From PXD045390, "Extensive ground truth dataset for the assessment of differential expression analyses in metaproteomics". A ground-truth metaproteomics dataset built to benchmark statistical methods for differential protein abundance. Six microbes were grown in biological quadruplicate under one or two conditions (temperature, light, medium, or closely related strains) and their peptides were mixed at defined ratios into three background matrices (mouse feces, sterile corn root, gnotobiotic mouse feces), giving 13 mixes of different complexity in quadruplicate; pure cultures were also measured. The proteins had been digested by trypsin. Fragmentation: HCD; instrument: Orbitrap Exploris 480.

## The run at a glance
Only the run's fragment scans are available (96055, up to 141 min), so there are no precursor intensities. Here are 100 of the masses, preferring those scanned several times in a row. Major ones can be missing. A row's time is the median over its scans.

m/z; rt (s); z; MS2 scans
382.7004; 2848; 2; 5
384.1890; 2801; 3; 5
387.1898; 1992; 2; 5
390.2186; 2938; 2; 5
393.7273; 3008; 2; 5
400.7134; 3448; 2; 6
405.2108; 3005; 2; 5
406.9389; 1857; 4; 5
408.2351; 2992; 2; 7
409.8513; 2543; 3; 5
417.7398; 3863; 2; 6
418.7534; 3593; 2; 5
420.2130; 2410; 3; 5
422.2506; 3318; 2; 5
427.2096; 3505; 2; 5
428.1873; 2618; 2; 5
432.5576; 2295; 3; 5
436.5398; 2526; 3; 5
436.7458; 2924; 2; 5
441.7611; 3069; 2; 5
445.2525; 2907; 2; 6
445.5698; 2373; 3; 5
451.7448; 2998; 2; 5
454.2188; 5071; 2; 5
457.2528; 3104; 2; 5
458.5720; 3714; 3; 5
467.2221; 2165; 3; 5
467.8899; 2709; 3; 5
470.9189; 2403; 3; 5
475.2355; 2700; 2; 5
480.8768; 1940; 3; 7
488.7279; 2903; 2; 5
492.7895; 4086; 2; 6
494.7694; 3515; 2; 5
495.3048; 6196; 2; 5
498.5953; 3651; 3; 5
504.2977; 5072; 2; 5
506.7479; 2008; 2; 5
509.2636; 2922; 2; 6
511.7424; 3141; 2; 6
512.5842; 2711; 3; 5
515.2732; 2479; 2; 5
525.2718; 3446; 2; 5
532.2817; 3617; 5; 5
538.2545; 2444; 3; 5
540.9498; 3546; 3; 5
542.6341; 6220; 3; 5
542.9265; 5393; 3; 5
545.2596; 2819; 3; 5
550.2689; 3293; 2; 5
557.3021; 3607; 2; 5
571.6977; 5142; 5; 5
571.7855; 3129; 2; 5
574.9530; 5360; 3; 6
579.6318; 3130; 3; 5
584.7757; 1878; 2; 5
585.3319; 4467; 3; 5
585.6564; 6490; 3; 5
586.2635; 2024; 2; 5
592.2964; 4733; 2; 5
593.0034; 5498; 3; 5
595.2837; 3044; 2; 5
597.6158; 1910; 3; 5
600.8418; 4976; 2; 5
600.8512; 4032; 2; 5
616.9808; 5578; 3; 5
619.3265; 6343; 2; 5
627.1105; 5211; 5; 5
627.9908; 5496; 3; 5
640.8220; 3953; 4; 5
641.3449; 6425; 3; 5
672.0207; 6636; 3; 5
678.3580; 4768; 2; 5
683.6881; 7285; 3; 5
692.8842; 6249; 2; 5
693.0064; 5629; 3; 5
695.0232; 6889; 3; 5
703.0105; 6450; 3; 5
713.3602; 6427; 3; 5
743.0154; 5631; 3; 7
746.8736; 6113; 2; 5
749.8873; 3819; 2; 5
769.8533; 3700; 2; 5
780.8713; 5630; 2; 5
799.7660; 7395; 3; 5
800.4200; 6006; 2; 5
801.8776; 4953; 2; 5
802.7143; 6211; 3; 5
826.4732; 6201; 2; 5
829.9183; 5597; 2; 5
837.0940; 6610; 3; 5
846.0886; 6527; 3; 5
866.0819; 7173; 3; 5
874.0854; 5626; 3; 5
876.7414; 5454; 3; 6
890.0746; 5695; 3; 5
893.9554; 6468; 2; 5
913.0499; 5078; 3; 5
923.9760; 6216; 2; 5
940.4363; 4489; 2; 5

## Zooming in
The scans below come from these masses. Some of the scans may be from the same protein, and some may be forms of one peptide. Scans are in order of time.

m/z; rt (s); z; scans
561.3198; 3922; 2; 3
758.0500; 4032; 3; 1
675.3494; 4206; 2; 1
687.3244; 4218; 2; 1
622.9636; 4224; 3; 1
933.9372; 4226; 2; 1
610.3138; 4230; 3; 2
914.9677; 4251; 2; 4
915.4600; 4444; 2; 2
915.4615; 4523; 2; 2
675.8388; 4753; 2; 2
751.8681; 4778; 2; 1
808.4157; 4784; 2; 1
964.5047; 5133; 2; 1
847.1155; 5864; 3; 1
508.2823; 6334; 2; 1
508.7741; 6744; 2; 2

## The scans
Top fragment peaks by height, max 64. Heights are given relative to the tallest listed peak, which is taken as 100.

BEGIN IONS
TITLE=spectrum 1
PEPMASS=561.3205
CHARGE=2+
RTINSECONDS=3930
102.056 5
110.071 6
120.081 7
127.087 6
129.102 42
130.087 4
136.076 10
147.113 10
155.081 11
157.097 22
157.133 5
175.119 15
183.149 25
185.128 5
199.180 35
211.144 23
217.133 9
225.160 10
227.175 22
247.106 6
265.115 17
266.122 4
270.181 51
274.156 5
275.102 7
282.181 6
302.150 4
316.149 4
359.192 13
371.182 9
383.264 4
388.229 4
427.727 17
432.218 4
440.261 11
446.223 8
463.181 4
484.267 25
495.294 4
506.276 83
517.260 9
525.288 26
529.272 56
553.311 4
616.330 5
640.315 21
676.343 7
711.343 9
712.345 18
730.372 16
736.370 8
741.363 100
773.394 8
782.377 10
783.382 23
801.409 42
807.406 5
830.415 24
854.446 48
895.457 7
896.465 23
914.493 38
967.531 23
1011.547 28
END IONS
Fragment annotation: y1 175.119; y7 711.343; y8 782.377; y9 895.457; b2 227.175; a2 199.180; immonium Y 136.076
Call: LIIAGGTAYSR
P(correct): 45%
Alternative assignments: LLLQHGTPDK (15%)
Another sequence also explains some of the peaks.
Source protein: Serine hydroxymethyltransferase (glyA, Q1MIU5, Rhizobium johnstonii), if the peptide is right
Probable co-eluting peptide: EYGPFPGAER (2+, m/z 561.76): y4 432.218; y5 529.272; y6 676.343; y7 773.394; y8 830.415

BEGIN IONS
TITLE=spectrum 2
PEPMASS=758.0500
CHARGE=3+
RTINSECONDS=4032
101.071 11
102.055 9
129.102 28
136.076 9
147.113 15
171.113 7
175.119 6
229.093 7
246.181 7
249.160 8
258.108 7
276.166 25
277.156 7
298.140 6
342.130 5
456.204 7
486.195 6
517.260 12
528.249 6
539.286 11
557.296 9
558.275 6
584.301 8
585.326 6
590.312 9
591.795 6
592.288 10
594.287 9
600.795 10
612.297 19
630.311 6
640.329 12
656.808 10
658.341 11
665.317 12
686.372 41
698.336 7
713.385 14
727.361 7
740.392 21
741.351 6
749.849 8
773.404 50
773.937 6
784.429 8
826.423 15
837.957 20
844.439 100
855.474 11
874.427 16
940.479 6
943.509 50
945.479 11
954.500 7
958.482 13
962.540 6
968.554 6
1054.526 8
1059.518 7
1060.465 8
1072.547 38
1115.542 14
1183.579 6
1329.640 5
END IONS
Fragment annotation: y1 147.113; y2 246.181; y6 686.372; y7 773.404; y9 943.509; b5 557.296; b6 658.341; b8 844.439; b9 958.482; b11^2 600.795; b12^2 665.317; y1-18 129.102; b5-18 539.286; b6-18 640.329; b7-18 727.361; b8-18 826.423; b9-18 940.479; b10-17^2 528.249; b11-18^2 591.795; b11-17^2 592.288; b12-17^2 656.808; a1 102.055; internal VA 171.113; internal NN 229.093; internal QE 258.108; internal PED 342.130; internal NNQE 486.195; immonium Q 101.071
Call: EGEKITSVNNQEVASPEDVVK
P(correct): 99%
Alternative assignments: nothing close
Source protein: Probable periplasmic serine endoprotease DegP-like (degP1, Q1MJC5, Rhizobium johnstonii)

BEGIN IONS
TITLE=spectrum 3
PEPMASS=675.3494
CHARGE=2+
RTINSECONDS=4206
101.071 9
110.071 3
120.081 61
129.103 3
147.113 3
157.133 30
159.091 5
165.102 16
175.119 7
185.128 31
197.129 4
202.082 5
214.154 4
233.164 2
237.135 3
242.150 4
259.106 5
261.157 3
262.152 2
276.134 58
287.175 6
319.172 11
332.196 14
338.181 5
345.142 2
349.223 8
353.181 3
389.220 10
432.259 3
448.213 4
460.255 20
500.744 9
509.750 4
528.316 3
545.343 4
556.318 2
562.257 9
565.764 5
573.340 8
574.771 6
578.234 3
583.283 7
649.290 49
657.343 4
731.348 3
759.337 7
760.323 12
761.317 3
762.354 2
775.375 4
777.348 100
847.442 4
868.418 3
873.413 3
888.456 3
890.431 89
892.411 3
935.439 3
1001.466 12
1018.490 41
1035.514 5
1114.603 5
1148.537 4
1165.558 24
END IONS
Fragment annotation: y1 175.119; y2 262.152; y3 319.172; y4 448.213; y5 562.257; y6 649.290; y7 777.348; y8 890.431; y9 1018.490; y9^2 509.750; y10 1165.558; y10^2 583.283; b2 185.128; b3 332.196; b4 460.255; b5 573.340; y7-18 759.337; y7-17 760.323; y8-17 873.413; y9-17 1001.466; y9-18^2 500.744; y10-17 1148.537; y10-17^2 574.771; b5-17 556.318; a2 157.133; a4 432.259; a5 545.343; internal SN 202.082; internal QI-28 214.154; internal LF-28 233.164; internal QI 242.150; internal LF 261.157; internal FQ 276.134; internal LFQ 389.220; immonium Q 101.071; immonium F 120.081
Call: ALFQIQSNEGSR
P(correct): 90%
Alternative assignments: nothing close
Source protein: Probable periplasmic serine endoprotease DegP-like (degP1, Q1MJC5, Rhizobium johnstonii)

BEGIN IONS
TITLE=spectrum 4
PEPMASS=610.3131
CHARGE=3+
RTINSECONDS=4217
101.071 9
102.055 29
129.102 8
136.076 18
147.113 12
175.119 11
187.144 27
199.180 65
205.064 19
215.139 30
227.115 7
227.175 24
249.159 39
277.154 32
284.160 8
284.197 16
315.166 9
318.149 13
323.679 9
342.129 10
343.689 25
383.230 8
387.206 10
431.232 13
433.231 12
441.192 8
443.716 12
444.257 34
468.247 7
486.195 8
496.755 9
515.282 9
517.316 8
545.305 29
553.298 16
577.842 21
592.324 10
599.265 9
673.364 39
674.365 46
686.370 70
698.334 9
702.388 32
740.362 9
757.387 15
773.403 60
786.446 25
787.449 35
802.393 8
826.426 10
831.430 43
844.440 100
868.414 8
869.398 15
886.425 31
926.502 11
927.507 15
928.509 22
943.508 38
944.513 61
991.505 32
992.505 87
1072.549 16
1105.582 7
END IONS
Relative to scan 2, the neutral mass is about 443.21 Da lighter. Recurring here: that scan's y1, y6, y7 and y9. Moved by the same mass: that scan's b9 to 515.282 (b5 here).
Fragment annotation: y1 147.113; y6 686.370; y6^2 343.689; y7 773.403; y7^2 387.206; y8 844.440; y9 943.508; y10 1072.549; b2 215.139; b5 515.282; b7 757.387; b8 886.425; y1-18 129.102; y8-18 826.426; b3-18 284.160; b4-18 383.230; b7-17 740.362; b8-18 868.414; b8-17 869.398; a2 187.144; internal PED 342.129; internal NNQE 486.195; immonium Q 101.071; immonium E 102.055
Call: ITSVNNQEVASPEDVVK
P(correct): 99%
Alternative assignments: nothing close
Source protein: Probable periplasmic serine endoprotease DegP-like (degP1, Q1MJC5, Rhizobium johnstonii)
Probable co-eluting peptide: LLGM(+15.99)IQTPATR (2+, m/z 608.84): y1 175.119; b2 227.175; b3 284.197; b4 431.232; y4 444.257; y5 545.305; y6 673.364; y7 786.446

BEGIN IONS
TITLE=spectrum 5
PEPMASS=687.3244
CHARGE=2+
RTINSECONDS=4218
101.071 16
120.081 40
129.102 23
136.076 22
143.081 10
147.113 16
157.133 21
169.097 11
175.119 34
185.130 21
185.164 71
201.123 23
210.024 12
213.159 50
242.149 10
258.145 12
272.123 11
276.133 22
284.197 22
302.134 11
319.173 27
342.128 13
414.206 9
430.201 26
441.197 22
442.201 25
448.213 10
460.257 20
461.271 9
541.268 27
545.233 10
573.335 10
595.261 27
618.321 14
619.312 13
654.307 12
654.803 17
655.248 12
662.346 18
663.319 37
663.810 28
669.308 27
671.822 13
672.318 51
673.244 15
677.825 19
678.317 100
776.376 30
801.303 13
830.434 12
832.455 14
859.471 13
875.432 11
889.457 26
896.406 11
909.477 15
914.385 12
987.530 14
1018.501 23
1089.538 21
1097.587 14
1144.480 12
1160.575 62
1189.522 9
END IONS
Compared with scan 3, the neutral mass is about 23.95 Da heavier. Recurring here: that scan's b2, b4, b5, y1 and y3. Moved by the same mass, divided by the ion's charge: that scan's y6 to 673.244, y7 to 801.303, y8 to 914.385, y10 to 1189.522, y10^2 to 595.261.
Fragment annotation: y1 175.119; y3 319.173; y6 673.244; y7 801.303; y8 914.385; y10 1189.522; y10^2 595.261; b2 185.130; b4 460.257; b5 573.335; y6-18 655.248; a2 157.133; prec-18^2 678.317; immonium Q 101.071; immonium F 120.081
Call: ALFQIQSNEGSR and an aluminium ion in place of three protons (+23.958 Da), position not fixed by the fragments
P(correct): 90%
Alternative assignments: nothing close
Source protein: Probable periplasmic serine endoprotease DegP-like (degP1, Q1MJC5, Rhizobium johnstonii)

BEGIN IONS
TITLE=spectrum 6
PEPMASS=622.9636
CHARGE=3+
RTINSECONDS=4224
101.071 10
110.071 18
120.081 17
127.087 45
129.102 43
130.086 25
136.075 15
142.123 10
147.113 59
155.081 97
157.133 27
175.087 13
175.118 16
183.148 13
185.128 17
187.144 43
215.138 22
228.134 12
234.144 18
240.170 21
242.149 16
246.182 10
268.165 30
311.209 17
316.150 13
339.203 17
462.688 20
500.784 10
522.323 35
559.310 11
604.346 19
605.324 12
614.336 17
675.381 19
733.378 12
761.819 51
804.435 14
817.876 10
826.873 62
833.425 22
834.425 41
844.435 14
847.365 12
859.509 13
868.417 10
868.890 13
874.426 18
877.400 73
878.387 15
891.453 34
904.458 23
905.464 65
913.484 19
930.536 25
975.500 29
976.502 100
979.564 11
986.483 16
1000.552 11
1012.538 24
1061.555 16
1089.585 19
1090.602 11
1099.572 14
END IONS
Fragment annotation: y1 147.113; y2 246.182; y8 844.435; y15^2 826.873; y16^2 877.400; b2 215.138; y1-18 129.102; y1-17 130.086; y15-18^2 817.876; y16-17^2 868.890; a2 187.144; immonium Q 101.071
Call: ITSVNNQEVASPEDVVK plus a calcium ion in place of two protons (+37.947 Da), site not determined
P(correct): 40%
Alternative assignments: nothing close
Source protein: Probable periplasmic serine endoprotease DegP-like (degP1, Q1MJC5, Rhizobium johnstonii), if the peptide is right

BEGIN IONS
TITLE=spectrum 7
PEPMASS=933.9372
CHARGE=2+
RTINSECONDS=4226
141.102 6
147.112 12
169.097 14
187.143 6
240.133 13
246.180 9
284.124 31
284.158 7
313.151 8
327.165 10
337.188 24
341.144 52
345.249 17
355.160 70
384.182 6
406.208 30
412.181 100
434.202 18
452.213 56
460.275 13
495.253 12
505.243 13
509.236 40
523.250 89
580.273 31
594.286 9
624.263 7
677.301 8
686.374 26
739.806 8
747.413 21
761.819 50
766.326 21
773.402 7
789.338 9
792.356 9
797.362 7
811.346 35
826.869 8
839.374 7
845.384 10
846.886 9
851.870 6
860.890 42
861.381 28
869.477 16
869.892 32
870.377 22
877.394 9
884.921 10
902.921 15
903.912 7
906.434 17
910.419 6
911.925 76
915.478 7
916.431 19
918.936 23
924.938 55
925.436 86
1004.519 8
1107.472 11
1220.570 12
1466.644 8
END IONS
Compared with scan 4, the neutral mass is about 37.94 Da heavier. Shared peaks include that scan's y1, y6 and y7.
Fragment annotation: y1 147.112; y2 246.180; y3 345.249; y4 460.275; y6 686.374; y7 773.402; y13 1466.644; y15^2 826.869; y16^2 877.394; b3-18 284.158; a2 187.143; prec-18^2 924.938; prec-17^2 925.436
Call: ITSVNNQEVASPEDVVK, carrying a calcium ion in place of two protons (+37.947 Da) at an undetermined site
P(correct): 75%
Alternative assignments: nothing close
Source protein: Probable periplasmic serine endoprotease DegP-like (degP1, Q1MJC5, Rhizobium johnstonii), if the peptide is right

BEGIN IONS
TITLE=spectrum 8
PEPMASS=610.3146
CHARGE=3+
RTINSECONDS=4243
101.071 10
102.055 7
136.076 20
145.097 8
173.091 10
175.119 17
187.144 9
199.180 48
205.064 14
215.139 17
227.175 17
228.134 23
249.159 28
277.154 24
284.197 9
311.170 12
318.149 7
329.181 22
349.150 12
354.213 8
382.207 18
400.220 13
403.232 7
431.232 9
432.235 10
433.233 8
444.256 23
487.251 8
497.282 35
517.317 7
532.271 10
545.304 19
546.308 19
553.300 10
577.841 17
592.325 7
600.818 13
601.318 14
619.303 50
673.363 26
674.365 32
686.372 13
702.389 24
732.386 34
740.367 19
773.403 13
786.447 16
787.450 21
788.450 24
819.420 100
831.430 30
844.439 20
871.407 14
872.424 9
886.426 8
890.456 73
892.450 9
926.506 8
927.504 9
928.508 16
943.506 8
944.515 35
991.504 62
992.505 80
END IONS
The same precursor as scan 4 and at about the same time. Shared peaks include scan 4's b2, b8, y6, y7, y8 and y9.
Fragment annotation: y6 686.372; y7 773.403; y8 844.439; y9 943.506; b2 215.139; b8 886.426; a2 187.144; immonium Q 101.071; immonium E 102.055
Call: ITSVNNQEVASPEDVVK
P(correct): 90%
Alternative assignments: nothing close
Source protein: Probable periplasmic serine endoprotease DegP-like (degP1, Q1MJC5, Rhizobium johnstonii)
Probable co-eluting peptide: GGLTASLSEVER (2+, m/z 609.81): y1 175.119; b3 228.134; b4 329.181; b5 400.220; y3 403.232; b6 487.251; y4 532.271; y5 619.303; y6 732.386; y7 819.420; y8 890.456; y9 991.504

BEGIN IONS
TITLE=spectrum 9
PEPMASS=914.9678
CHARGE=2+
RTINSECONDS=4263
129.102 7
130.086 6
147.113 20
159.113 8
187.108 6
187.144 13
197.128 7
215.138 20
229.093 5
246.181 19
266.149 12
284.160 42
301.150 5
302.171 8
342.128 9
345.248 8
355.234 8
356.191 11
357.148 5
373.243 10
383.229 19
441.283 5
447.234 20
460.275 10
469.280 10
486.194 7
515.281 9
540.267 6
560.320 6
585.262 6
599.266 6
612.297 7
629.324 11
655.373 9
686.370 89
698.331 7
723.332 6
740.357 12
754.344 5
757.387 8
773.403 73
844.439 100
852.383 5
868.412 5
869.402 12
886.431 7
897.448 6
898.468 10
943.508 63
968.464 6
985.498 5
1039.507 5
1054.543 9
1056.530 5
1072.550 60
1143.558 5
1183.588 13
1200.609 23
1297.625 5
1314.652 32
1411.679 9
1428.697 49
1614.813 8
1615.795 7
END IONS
Same neutral mass as scan 8, in a different charge state and at about the same time. Recurring here: scan 8's b2, b8, y6, y7, y8 and y9.
Fragment annotation: y1 147.113; y2 246.181; y3 345.248; y4 460.275; y6 686.370; y7 773.403; y8 844.439; y9 943.508; y10 1072.550; y11 1200.609; y12 1314.652; y13 1428.697; b2 215.138; b3 302.171; b5 515.281; b6 629.324; b7 757.387; b8 886.431; b9 985.498; b10 1056.530; b11 1143.558; y1-18 129.102; y1-17 130.086; y10-18 1054.543; y11-17 1183.588; y12-17 1297.625; y13-17 1411.679; b2-18 197.128; b3-18 284.160; b4-18 383.229; b6-17 612.297; b7-17 740.357; b8-18 868.412; b8-17 869.402; b9-17 968.464; b10-17 1039.507; a2 187.144; internal SV-28 159.113; internal SV 187.108; internal NN 229.093; internal SVN 301.150; internal PED 342.128; internal NNQE 486.194; internal PEDVV 540.267
Call: ITSVNNQEVASPEDVVK
P(correct): 99%
Alternative assignments: nothing close
Source protein: Probable periplasmic serine endoprotease DegP-like (degP1, Q1MJC5, Rhizobium johnstonii)

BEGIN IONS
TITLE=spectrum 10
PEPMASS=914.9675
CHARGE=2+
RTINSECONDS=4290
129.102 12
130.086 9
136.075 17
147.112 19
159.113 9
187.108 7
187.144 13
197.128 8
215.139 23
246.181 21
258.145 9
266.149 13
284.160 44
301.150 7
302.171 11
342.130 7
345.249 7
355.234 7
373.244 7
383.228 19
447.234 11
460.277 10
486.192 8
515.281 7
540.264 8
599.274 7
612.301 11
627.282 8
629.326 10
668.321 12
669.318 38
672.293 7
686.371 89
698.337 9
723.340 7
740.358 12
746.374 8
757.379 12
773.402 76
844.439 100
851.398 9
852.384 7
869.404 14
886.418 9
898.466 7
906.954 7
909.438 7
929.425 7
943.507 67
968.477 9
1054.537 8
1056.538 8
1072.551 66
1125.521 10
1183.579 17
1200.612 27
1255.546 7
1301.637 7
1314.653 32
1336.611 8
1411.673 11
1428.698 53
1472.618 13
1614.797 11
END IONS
Same precursor as scan 9 and at about the same time. Recurring here: that scan's y6, y7, y8, y9, y10, y11, y12 and y13.
Fragment annotation: y1 147.112; y2 246.181; y3 345.249; y4 460.277; y6 686.371; y7 773.402; y8 844.439; y9 943.507; y10 1072.551; y11 1200.612; y12 1314.653; y13 1428.698; y15 1614.797; b2 215.139; b3 302.171; b5 515.281; b6 629.326; b7 757.379; b8 886.418; b10 1056.538; y1-18 129.102; y1-17 130.086; y10-18 1054.537; y11-17 1183.579; y13-17 1411.673; b2-18 197.128; b3-18 284.160; b4-18 383.228; b6-17 612.301; b7-17 740.358; b8-17 869.404; a2 187.144; internal SV-28 159.113; internal SV 187.108; internal VAS 258.145; internal SVN 301.150; internal PED 342.130; internal NNQE 486.192; internal PEDVV 540.264
Call: ITSVNNQEVASPEDVVK
P(correct): 99%
Alternative assignments: nothing close
Source protein: Probable periplasmic serine endoprotease DegP-like (degP1, Q1MJC5, Rhizobium johnstonii)

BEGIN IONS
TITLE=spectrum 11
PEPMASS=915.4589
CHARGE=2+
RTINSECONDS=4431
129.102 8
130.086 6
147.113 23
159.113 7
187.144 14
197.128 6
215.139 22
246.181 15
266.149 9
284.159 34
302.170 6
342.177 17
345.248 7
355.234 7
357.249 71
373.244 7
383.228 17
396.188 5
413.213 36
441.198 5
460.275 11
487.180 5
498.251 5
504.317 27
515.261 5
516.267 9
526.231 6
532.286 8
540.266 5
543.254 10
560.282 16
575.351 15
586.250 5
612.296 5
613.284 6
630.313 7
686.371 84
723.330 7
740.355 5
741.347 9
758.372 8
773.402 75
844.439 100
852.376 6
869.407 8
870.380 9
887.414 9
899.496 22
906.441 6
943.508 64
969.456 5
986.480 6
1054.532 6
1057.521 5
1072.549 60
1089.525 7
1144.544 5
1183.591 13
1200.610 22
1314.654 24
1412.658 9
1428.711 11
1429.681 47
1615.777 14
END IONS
Against scan 8, this peptide measures about 0.98 Da heavier. Shared peaks include scan 8's b2, y6, y7, y8 and y9. Shifted by that mass: scan 8's b8 to 887.414.
Fragment annotation: y1 147.113; y2 246.181; y3 345.248; y4 460.275; y6 686.371; y7 773.402; y8 844.439; y9 943.508; y10 1072.549; y11 1200.610; y12 1314.654; y13 1429.681; y15 1615.777; b2 215.139; b3 302.170; b5 516.267; b6 630.313; b7 758.372; b8 887.414; b9 986.480; b10 1057.521; b11 1144.544; y1-18 129.102; y1-17 130.086; y10-18 1054.532; y11-17 1183.591; y13-17 1412.658; b2-18 197.128; b3-18 284.159; b4-18 383.228; b5-18 498.251; b6-18 612.296; b6-17 613.284; b7-18 740.355; b7-17 741.347; b8-18 869.407; b8-17 870.380; b9-17 969.456; a2 187.144; internal PEDV 441.198; internal N(+0.98)NQE 487.180; internal PEDVV 540.266
Call: ITSVN(+0.98)NQEVASPEDVVK
P(correct): 99%
Alternative assignments: nothing close
Source protein: Probable periplasmic serine endoprotease DegP-like (degP1, Q1MJC5, Rhizobium johnstonii)

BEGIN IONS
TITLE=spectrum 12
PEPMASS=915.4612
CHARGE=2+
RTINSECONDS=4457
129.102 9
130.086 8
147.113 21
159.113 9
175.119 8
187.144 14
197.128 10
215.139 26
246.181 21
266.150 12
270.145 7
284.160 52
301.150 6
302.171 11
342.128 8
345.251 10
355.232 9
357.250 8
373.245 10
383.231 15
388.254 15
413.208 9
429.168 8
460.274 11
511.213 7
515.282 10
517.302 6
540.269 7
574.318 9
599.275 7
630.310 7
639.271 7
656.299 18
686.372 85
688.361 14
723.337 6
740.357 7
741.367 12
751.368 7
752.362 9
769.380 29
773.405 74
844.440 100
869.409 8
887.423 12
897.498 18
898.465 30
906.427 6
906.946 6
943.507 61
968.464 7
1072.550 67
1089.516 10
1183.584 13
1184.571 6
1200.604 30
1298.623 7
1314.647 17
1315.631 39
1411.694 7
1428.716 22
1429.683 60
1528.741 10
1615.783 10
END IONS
Same precursor as scan 11 and at about the same time. A modification may sit on another residue here, which would move the fragments between the two sites. Recurring here: that scan's y6, y7, y8, y9, y10, y11, y13 and y15.
Fragment annotation: y1 147.113; y2 246.181; y3 345.251; y4 460.274; y6 686.372; y7 773.405; y8 844.440; y9 943.507; y10 1072.550; y11 1200.604; y12 1315.631; y13 1429.683; y14 1528.741; y15 1615.783; b2 215.139; b3 302.171; b5 515.282; b6 630.310; y1-18 129.102; y1-17 130.086; y11-17 1183.584; y12-17 1298.623; b2-18 197.128; b3-18 284.160; b4-18 383.231; b7-18 740.357; b8-18 869.409; b9-18 968.464; a2 187.144; prec-17^2 906.946; internal SVN 301.150; internal PED 342.128; internal PEDVV 540.269
Call: ITSVNN(+0.98)QEVASPEDVVK
P(correct): 95%
Alternative assignments: ITSVN(+0.98)NQEVASPEDVVK (5%)
The peaks do not settle the modification site.
Source protein: Probable periplasmic serine endoprotease DegP-like (degP1, Q1MJC5, Rhizobium johnstonii)

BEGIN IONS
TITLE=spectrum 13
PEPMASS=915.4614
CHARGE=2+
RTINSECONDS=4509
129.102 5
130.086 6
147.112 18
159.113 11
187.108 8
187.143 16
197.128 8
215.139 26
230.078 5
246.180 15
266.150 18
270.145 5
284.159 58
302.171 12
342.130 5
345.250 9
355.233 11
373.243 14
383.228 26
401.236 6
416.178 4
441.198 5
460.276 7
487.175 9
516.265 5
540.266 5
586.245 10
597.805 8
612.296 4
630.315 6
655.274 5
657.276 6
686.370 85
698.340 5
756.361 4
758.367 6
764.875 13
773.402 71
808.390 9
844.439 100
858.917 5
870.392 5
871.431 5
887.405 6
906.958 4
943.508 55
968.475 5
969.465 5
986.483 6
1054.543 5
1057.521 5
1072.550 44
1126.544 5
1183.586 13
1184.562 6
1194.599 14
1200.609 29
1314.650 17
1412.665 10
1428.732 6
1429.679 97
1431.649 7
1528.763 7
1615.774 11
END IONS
The same precursor as scan 12. A modification may sit on another residue here, which would move the fragments between the two sites. The peaks in common include scan 12's y6, y7, y8, y9, y10, y11, y13 and y15.
Fragment annotation: y1 147.112; y2 246.180; y3 345.250; y4 460.276; y6 686.370; y7 773.402; y8 844.439; y9 943.508; y10 1072.550; y11 1200.609; y12 1314.650; y13 1429.679; y14^2 764.875; y15 1615.774; y15^2 808.390; y16^2 858.917; b2 215.139; b3 302.171; b4 401.236; b5 516.265; b7 758.367; b8 887.405; b9 986.483; b10 1057.521; y1-18 129.102; y1-17 130.086; y10-18 1054.543; y11-17 1183.586; y14-17^2 756.361; b2-18 197.128; b3-18 284.159; b4-18 383.228; b6-18 612.296; b9-18 968.475; b11-18 1126.544; a2 187.143; a4 373.243; internal SV-28 159.113; internal SV 187.108; internal N(+0.98)N 230.078; internal PED 342.130; internal SVN(+0.98)N 416.178; internal PEDV 441.198; internal N(+0.98)NQE 487.175; internal PEDVV 540.266
Call: ITSVN(+0.98)NQEVASPEDVVK
P(correct): 99%
Alternative assignments: nothing close
Source protein: Probable periplasmic serine endoprotease DegP-like (degP1, Q1MJC5, Rhizobium johnstonii)

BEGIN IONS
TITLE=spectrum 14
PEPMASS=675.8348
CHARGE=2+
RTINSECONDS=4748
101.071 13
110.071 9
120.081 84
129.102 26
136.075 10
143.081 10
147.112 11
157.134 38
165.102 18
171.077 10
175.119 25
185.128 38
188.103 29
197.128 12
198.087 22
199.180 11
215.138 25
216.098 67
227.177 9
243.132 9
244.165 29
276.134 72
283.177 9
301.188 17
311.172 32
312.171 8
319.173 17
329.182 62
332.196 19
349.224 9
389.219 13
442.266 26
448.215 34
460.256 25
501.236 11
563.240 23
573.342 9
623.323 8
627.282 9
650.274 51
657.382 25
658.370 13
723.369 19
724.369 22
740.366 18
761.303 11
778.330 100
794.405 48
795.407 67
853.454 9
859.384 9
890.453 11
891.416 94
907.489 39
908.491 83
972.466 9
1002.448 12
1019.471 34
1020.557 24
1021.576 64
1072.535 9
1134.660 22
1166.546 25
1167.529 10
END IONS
Against scan 3, this peptide measures about 0.97 Da heavier. Recurring here: that scan's b2, b3, b4, b5, y1, y3 and y4. Moved by the same mass: scan 3's y5 to 563.240, y6 to 650.274, y7 to 778.330, y8 to 891.416, y9 to 1019.471.
Fragment annotation: y1 175.119; y3 319.173; y4 448.215; y5 563.240; y6 650.274; y7 778.330; y8 891.416; y9 1019.471; y10 1166.546; b2 185.128; b3 332.196; b4 460.256; b5 573.342; y7-17 761.303; y9-17 1002.448; y9-18^2 501.236; a2 157.134; internal IQS-18 311.172; internal IQS 329.182; internal LFQ 389.219; immonium Q 101.071; immonium F 120.081
Call: ALFQIQSN(+0.98)EGSR
P(correct): 99%
Alternative assignments: nothing close
Source protein: Probable periplasmic serine endoprotease DegP-like (degP1, Q1MJC5, Rhizobium johnstonii)

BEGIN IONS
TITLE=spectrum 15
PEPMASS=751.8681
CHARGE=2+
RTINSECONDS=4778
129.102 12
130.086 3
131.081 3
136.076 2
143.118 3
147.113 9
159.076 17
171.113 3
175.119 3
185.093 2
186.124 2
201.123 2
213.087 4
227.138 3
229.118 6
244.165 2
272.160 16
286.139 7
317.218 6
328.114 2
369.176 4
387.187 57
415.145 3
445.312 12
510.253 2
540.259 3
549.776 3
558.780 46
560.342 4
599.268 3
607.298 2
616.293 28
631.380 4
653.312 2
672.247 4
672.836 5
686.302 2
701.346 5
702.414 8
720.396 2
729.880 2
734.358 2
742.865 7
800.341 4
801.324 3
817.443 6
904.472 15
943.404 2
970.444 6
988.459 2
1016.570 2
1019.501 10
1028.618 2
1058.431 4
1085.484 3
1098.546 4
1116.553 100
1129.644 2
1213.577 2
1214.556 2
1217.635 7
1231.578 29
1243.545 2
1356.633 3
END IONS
Fragment annotation: y1 147.113; y3 317.218; y4 445.312; y5 560.342; y6 631.380; y7 702.414; y8 817.443; y9 904.472; y10 1019.501; y10^2 510.253; y11 1116.553; y11^2 558.780; y12 1231.578; y12^2 616.293; y13^2 672.836; y14^2 701.346; b2 159.076; b3 272.160; b4 387.187; b6 599.268; b7 686.302; b8 801.324; b10 943.404; b11 1058.431; b13 1243.545; b14 1356.633; y1-18 129.102; y1-17 130.086; y11-18 1098.546; y11-18^2 549.776; y12-18 1213.577; y12-17 1214.556; b4-18 369.176; a2 131.081; a3 244.165; prec-18^2 742.865; internal GI-28 143.118; internal GI 171.113; internal DP-28 185.093; internal KG 186.124; internal ID-28 201.123; internal DP 213.087; internal ID 229.118; internal GID 286.139; internal DPD 328.114; internal DPDS 415.145
Call: TGIDPDSDAADKGIK
P(correct): 99%
Alternative assignments: nothing close
Source protein: Probable periplasmic serine endoprotease DegP-like (degP1, Q1MJC5, Rhizobium johnstonii)

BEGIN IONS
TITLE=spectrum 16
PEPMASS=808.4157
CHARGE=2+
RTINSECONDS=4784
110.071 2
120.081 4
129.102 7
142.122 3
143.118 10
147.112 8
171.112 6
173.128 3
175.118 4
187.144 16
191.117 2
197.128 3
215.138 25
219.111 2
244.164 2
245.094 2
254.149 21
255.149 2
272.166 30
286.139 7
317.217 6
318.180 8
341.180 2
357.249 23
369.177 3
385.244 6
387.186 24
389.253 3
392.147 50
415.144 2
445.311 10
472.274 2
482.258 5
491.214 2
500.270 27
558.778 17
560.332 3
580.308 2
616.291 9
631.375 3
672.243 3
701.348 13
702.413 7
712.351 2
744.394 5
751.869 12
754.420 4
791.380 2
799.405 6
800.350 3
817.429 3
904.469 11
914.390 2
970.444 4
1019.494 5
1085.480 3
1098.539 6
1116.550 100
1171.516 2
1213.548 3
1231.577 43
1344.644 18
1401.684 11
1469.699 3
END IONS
Relative to scan 15, this peptide measures about 113.10 Da heavier. Recurring here: scan 15's y7, y9, y10, y11, y11^2, y12, y12^2 and y14^2. Shifted by that mass: that scan's b4 to 500.270 (b5 here), b6 to 712.351 (b7 here), b11 to 1171.516 (b12 here), b14 to 1469.699 (b15 here).
Fragment annotation: y1 147.112; y3 317.217; y4 445.311; y6 631.375; y7 702.413; y9 904.469; y10 1019.494; y11 1116.550; y11^2 558.778; y12 1231.577; y12^2 616.291; y14 1401.684; y14^2 701.348; y15^2 751.869; b2 215.138; b4 385.244; b5 500.270; b7 712.351; b12 1171.516; b15 1469.699; y1-18 129.102; y11-18 1098.539; b2-18 197.128; b3-18 254.149; b5-18 482.258; a2 187.144; a3 244.164; a4 357.249; a5 472.274; prec-18^2 799.405; internal GI-28 143.118; internal GI 171.112; internal GID 286.139; internal TGID 387.186; internal DPDS 415.144
Call: ITGIDPDSDAADKGIK
P(correct): 99%
Alternative assignments: nothing close
Source protein: Probable periplasmic serine endoprotease DegP-like (degP1, Q1MJC5, Rhizobium johnstonii)

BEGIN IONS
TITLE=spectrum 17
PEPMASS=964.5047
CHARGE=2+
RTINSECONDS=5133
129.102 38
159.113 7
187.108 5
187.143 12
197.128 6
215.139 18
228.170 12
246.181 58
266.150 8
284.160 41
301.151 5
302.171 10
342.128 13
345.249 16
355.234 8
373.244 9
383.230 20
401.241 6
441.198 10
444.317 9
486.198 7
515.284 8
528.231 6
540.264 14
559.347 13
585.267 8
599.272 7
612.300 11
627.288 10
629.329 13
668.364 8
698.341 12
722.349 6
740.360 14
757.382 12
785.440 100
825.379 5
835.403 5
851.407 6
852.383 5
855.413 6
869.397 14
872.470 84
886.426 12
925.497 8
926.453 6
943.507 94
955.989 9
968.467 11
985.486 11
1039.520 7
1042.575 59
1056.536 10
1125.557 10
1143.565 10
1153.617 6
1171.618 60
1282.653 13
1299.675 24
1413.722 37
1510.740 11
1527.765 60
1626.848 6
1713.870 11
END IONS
Compared with scan 8, this peptide measures about 99.07 Da heavier. The peaks in common include scan 8's b2 and b8. Moved by the same mass: scan 8's y6 to 785.440 (y7 here), y7 to 872.470 (y8 here), y8 to 943.507 (y9 here), y9 to 1042.575 (y10 here).
Fragment annotation: y2 246.181; y3 345.249; y4 444.317; y5 559.347; y7 785.440; y8 872.470; y9 943.507; y10 1042.575; y11 1171.618; y12 1299.675; y13 1413.722; y14 1527.765; y15 1626.848; y16 1713.870; b2 215.139; b3 302.171; b4 401.241; b5 515.284; b6 629.329; b7 757.382; b8 886.426; b9 985.486; b10 1056.536; b11 1143.565; y2-18 228.170; y9-18 925.497; y11-18 1153.617; y12-17 1282.653; y14-17 1510.740; b2-18 197.128; b3-18 284.160; b4-18 383.230; b6-17 612.300; b7-17 740.360; b8-17 869.397; b9-17 968.467; b11-18 1125.557; a2 187.143; a4 373.244; prec-17^2 955.989; internal SV-28 159.113; internal SV 187.108; internal SVN 301.151; internal PED 342.128; internal PEDV 441.198; internal PEDVV 540.264; internal PEDVVK 668.364
Call: ITSVNNQEVASPEDVVKV
P(correct): 99%
Alternative assignments: nothing close
Source protein: Probable periplasmic serine endoprotease DegP-like (degP1, Q1MJC5, Rhizobium johnstonii)

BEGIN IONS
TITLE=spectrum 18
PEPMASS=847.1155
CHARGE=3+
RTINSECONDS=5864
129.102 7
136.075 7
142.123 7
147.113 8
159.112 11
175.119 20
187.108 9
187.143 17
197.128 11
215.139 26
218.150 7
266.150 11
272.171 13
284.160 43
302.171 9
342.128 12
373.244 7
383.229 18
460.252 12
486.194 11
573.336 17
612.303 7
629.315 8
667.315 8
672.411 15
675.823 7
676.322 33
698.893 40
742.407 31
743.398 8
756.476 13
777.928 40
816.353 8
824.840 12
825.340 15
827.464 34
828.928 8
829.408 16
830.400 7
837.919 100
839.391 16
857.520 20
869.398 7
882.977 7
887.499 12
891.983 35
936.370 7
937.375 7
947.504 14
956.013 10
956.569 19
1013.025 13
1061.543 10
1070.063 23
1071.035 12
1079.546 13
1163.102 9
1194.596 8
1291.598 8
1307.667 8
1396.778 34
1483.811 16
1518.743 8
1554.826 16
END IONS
Compared with scan 17, this peptide measures about 611.33 Da heavier. Shared peaks include that scan's b2 and b3. Moved by the same mass: that scan's y2 to 857.520 (y7 here), y7 to 1396.778 (y12 here), y8 to 1483.811 (y13 here).
Fragment annotation: y1 147.113; y2 218.150; y4 460.252; y5 573.336; y7 857.520; y12 1396.778; y12^2 698.893; y13 1483.811; y13^2 742.407; y14^2 777.928; y15^2 827.464; y16^2 891.983; y17^2 956.013; y18^2 1013.025; y19^2 1070.063; y21^2 1163.102; b2 215.139; b3 302.171; y1-18 129.102; y16-18^2 882.977; y17-17^2 947.504; y19-17^2 1061.543; b2-18 197.128; b3-18 284.160; b4-18 383.229; b6-17 612.303; b8-17 869.398; a2 187.143; internal SV-28 159.112; internal SV 187.108; internal PED 342.128; internal NNQE 486.194
Call: ITSVNNQEVASPEDVVK(+57.02)VLNQAK
P(correct): 75%
Alternative assignments: nothing close
Source protein: Probable periplasmic serine endoprotease DegP-like (degP1, Q1MJC5, Rhizobium johnstonii), if the peptide is right

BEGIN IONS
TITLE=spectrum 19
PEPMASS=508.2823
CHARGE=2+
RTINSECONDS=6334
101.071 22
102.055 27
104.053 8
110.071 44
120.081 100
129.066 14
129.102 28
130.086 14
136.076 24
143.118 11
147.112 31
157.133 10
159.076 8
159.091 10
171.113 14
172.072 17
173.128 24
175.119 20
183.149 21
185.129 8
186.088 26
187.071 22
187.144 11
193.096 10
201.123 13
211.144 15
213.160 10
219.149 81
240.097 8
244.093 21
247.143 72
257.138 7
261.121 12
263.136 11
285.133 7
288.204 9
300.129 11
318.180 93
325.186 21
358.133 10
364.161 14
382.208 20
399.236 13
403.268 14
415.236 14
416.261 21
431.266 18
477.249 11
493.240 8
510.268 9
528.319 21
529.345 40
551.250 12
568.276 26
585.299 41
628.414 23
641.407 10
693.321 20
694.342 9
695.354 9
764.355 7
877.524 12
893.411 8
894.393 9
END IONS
Fragment annotation: y3 261.121; y6 585.299; b2 247.143; b3 318.180; b4 431.266; b5 528.319; b6 641.407; y2-18 186.088; y2-17 187.071; y3-17 244.093; y4-17 358.133; y6-17 568.276; a2 219.149; a4 403.268; internal VA-28 143.118; internal AL-28 157.133; internal VA 171.113; internal NG 172.072; internal LP-28 183.149; internal AL 185.129; internal LP 211.144; internal NGQ 300.129; internal PIN 325.186; internal PING 382.208; internal PINGQ 510.268; immonium Q 101.071; immonium F 120.081
Call: FVALPINGQG
P(correct): 99%
Alternative assignments: nothing close
Source protein: Probable periplasmic serine endoprotease DegP-like (degP1, Q1MJC5, Rhizobium johnstonii)

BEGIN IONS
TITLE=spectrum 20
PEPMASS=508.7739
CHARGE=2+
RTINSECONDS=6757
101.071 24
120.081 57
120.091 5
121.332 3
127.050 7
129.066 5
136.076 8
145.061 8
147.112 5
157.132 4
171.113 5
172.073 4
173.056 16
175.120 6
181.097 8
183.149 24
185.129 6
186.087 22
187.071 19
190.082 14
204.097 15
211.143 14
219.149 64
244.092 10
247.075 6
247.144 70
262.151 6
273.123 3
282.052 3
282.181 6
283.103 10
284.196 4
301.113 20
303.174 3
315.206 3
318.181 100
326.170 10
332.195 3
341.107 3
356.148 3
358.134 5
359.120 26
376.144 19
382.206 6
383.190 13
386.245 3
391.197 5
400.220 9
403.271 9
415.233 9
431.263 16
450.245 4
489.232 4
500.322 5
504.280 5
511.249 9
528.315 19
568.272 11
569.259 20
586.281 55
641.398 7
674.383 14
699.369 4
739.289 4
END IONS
Relative to scan 19, the neutral mass is about 0.98 Da heavier. The peaks in common include scan 19's b2, b3, b4, b5 and b6. Moved by the same mass: scan 19's y6 to 586.281.
Fragment annotation: y2 204.097; y4 376.144; y5 489.232; y6 586.281; y7 699.369; b2 247.144; b3 318.181; b4 431.263; b5 528.315; b6 641.398; y2-18 186.087; y2-17 187.071; y3-17 244.092; y4-18 358.134; y4-17 359.120; y6-17 569.259; a2 219.149; a4 403.271; a5 500.322; internal N(+0.98)G-28 145.061; internal AL-28 157.132; internal VA 171.113; internal N(+0.98)G 173.056; internal LP-28 183.149; internal AL 185.129; internal LP 211.143; internal ALP 282.181; internal VAL 284.196; internal N(+0.98)GQ 301.113; internal PIN(+0.98) 326.170; internal PIN(+0.98)G 383.190; internal PIN(+0.98)GQ 511.249; immonium Q 101.071; immonium F 120.081
Call: FVALPIN(+0.98)GQG
P(correct): 95%
Alternative assignments: nothing close
Source protein: Probable periplasmic serine endoprotease DegP-like (degP1, Q1MJC5, Rhizobium johnstonii)

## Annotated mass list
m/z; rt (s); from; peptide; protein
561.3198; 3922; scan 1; LIIAGGTAYSR (only a guess); glyA, if the peptide is right
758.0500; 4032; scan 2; EGEKITSVNNQEVASPEDVVK; degP1
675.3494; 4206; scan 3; ALFQIQSNEGSR; degP1
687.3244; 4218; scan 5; ALFQIQSNEGSR + an aluminium ion in place of three protons (+23.958 Da) (site open); degP1
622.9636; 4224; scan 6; ITSVNNQEVASPEDVVK + a calcium ion in place of two protons (+37.947 Da) (site open) (only a guess); degP1, if the peptide is right
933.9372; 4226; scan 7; ITSVNNQEVASPEDVVK plus a calcium ion in place of two protons (+37.947 Da), site not determined (uncertain); degP1, if the peptide is right
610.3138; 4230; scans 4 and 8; ITSVNNQEVASPEDVVK; degP1
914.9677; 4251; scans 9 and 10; ITSVNNQEVASPEDVVK; degP1
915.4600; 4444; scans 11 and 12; ITSVN(+0.98)NQEVASPEDVVK; degP1
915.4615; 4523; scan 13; ITSVN(+0.98)NQEVASPEDVVK; degP1
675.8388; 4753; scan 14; ALFQIQSN(+0.98)EGSR; degP1
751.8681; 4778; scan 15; TGIDPDSDAADKGIK; degP1
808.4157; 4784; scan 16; ITGIDPDSDAADKGIK; degP1
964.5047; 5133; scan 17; ITSVNNQEVASPEDVVKV; degP1
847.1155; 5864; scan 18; ITSVNNQEVASPEDVVK(+57.02)VLNQAK (uncertain); degP1, if the peptide is right
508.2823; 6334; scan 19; FVALPINGQG; degP1
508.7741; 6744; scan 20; FVALPIN(+0.98)GQG; degP1

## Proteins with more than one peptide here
- Scans 2, 3, 4, 5, 8, 9, 10, 11, 12, 13, 14, 15, 16, 17, 19 and 20: 7 peptides of Probable periplasmic serine endoprotease DegP-like (degP1, Q1MJC5, Rhizobium johnstonii). These scans cover residues 461-498 and 510-531 of its 531 residues. Scans 6, 7 and 18 may belong here too.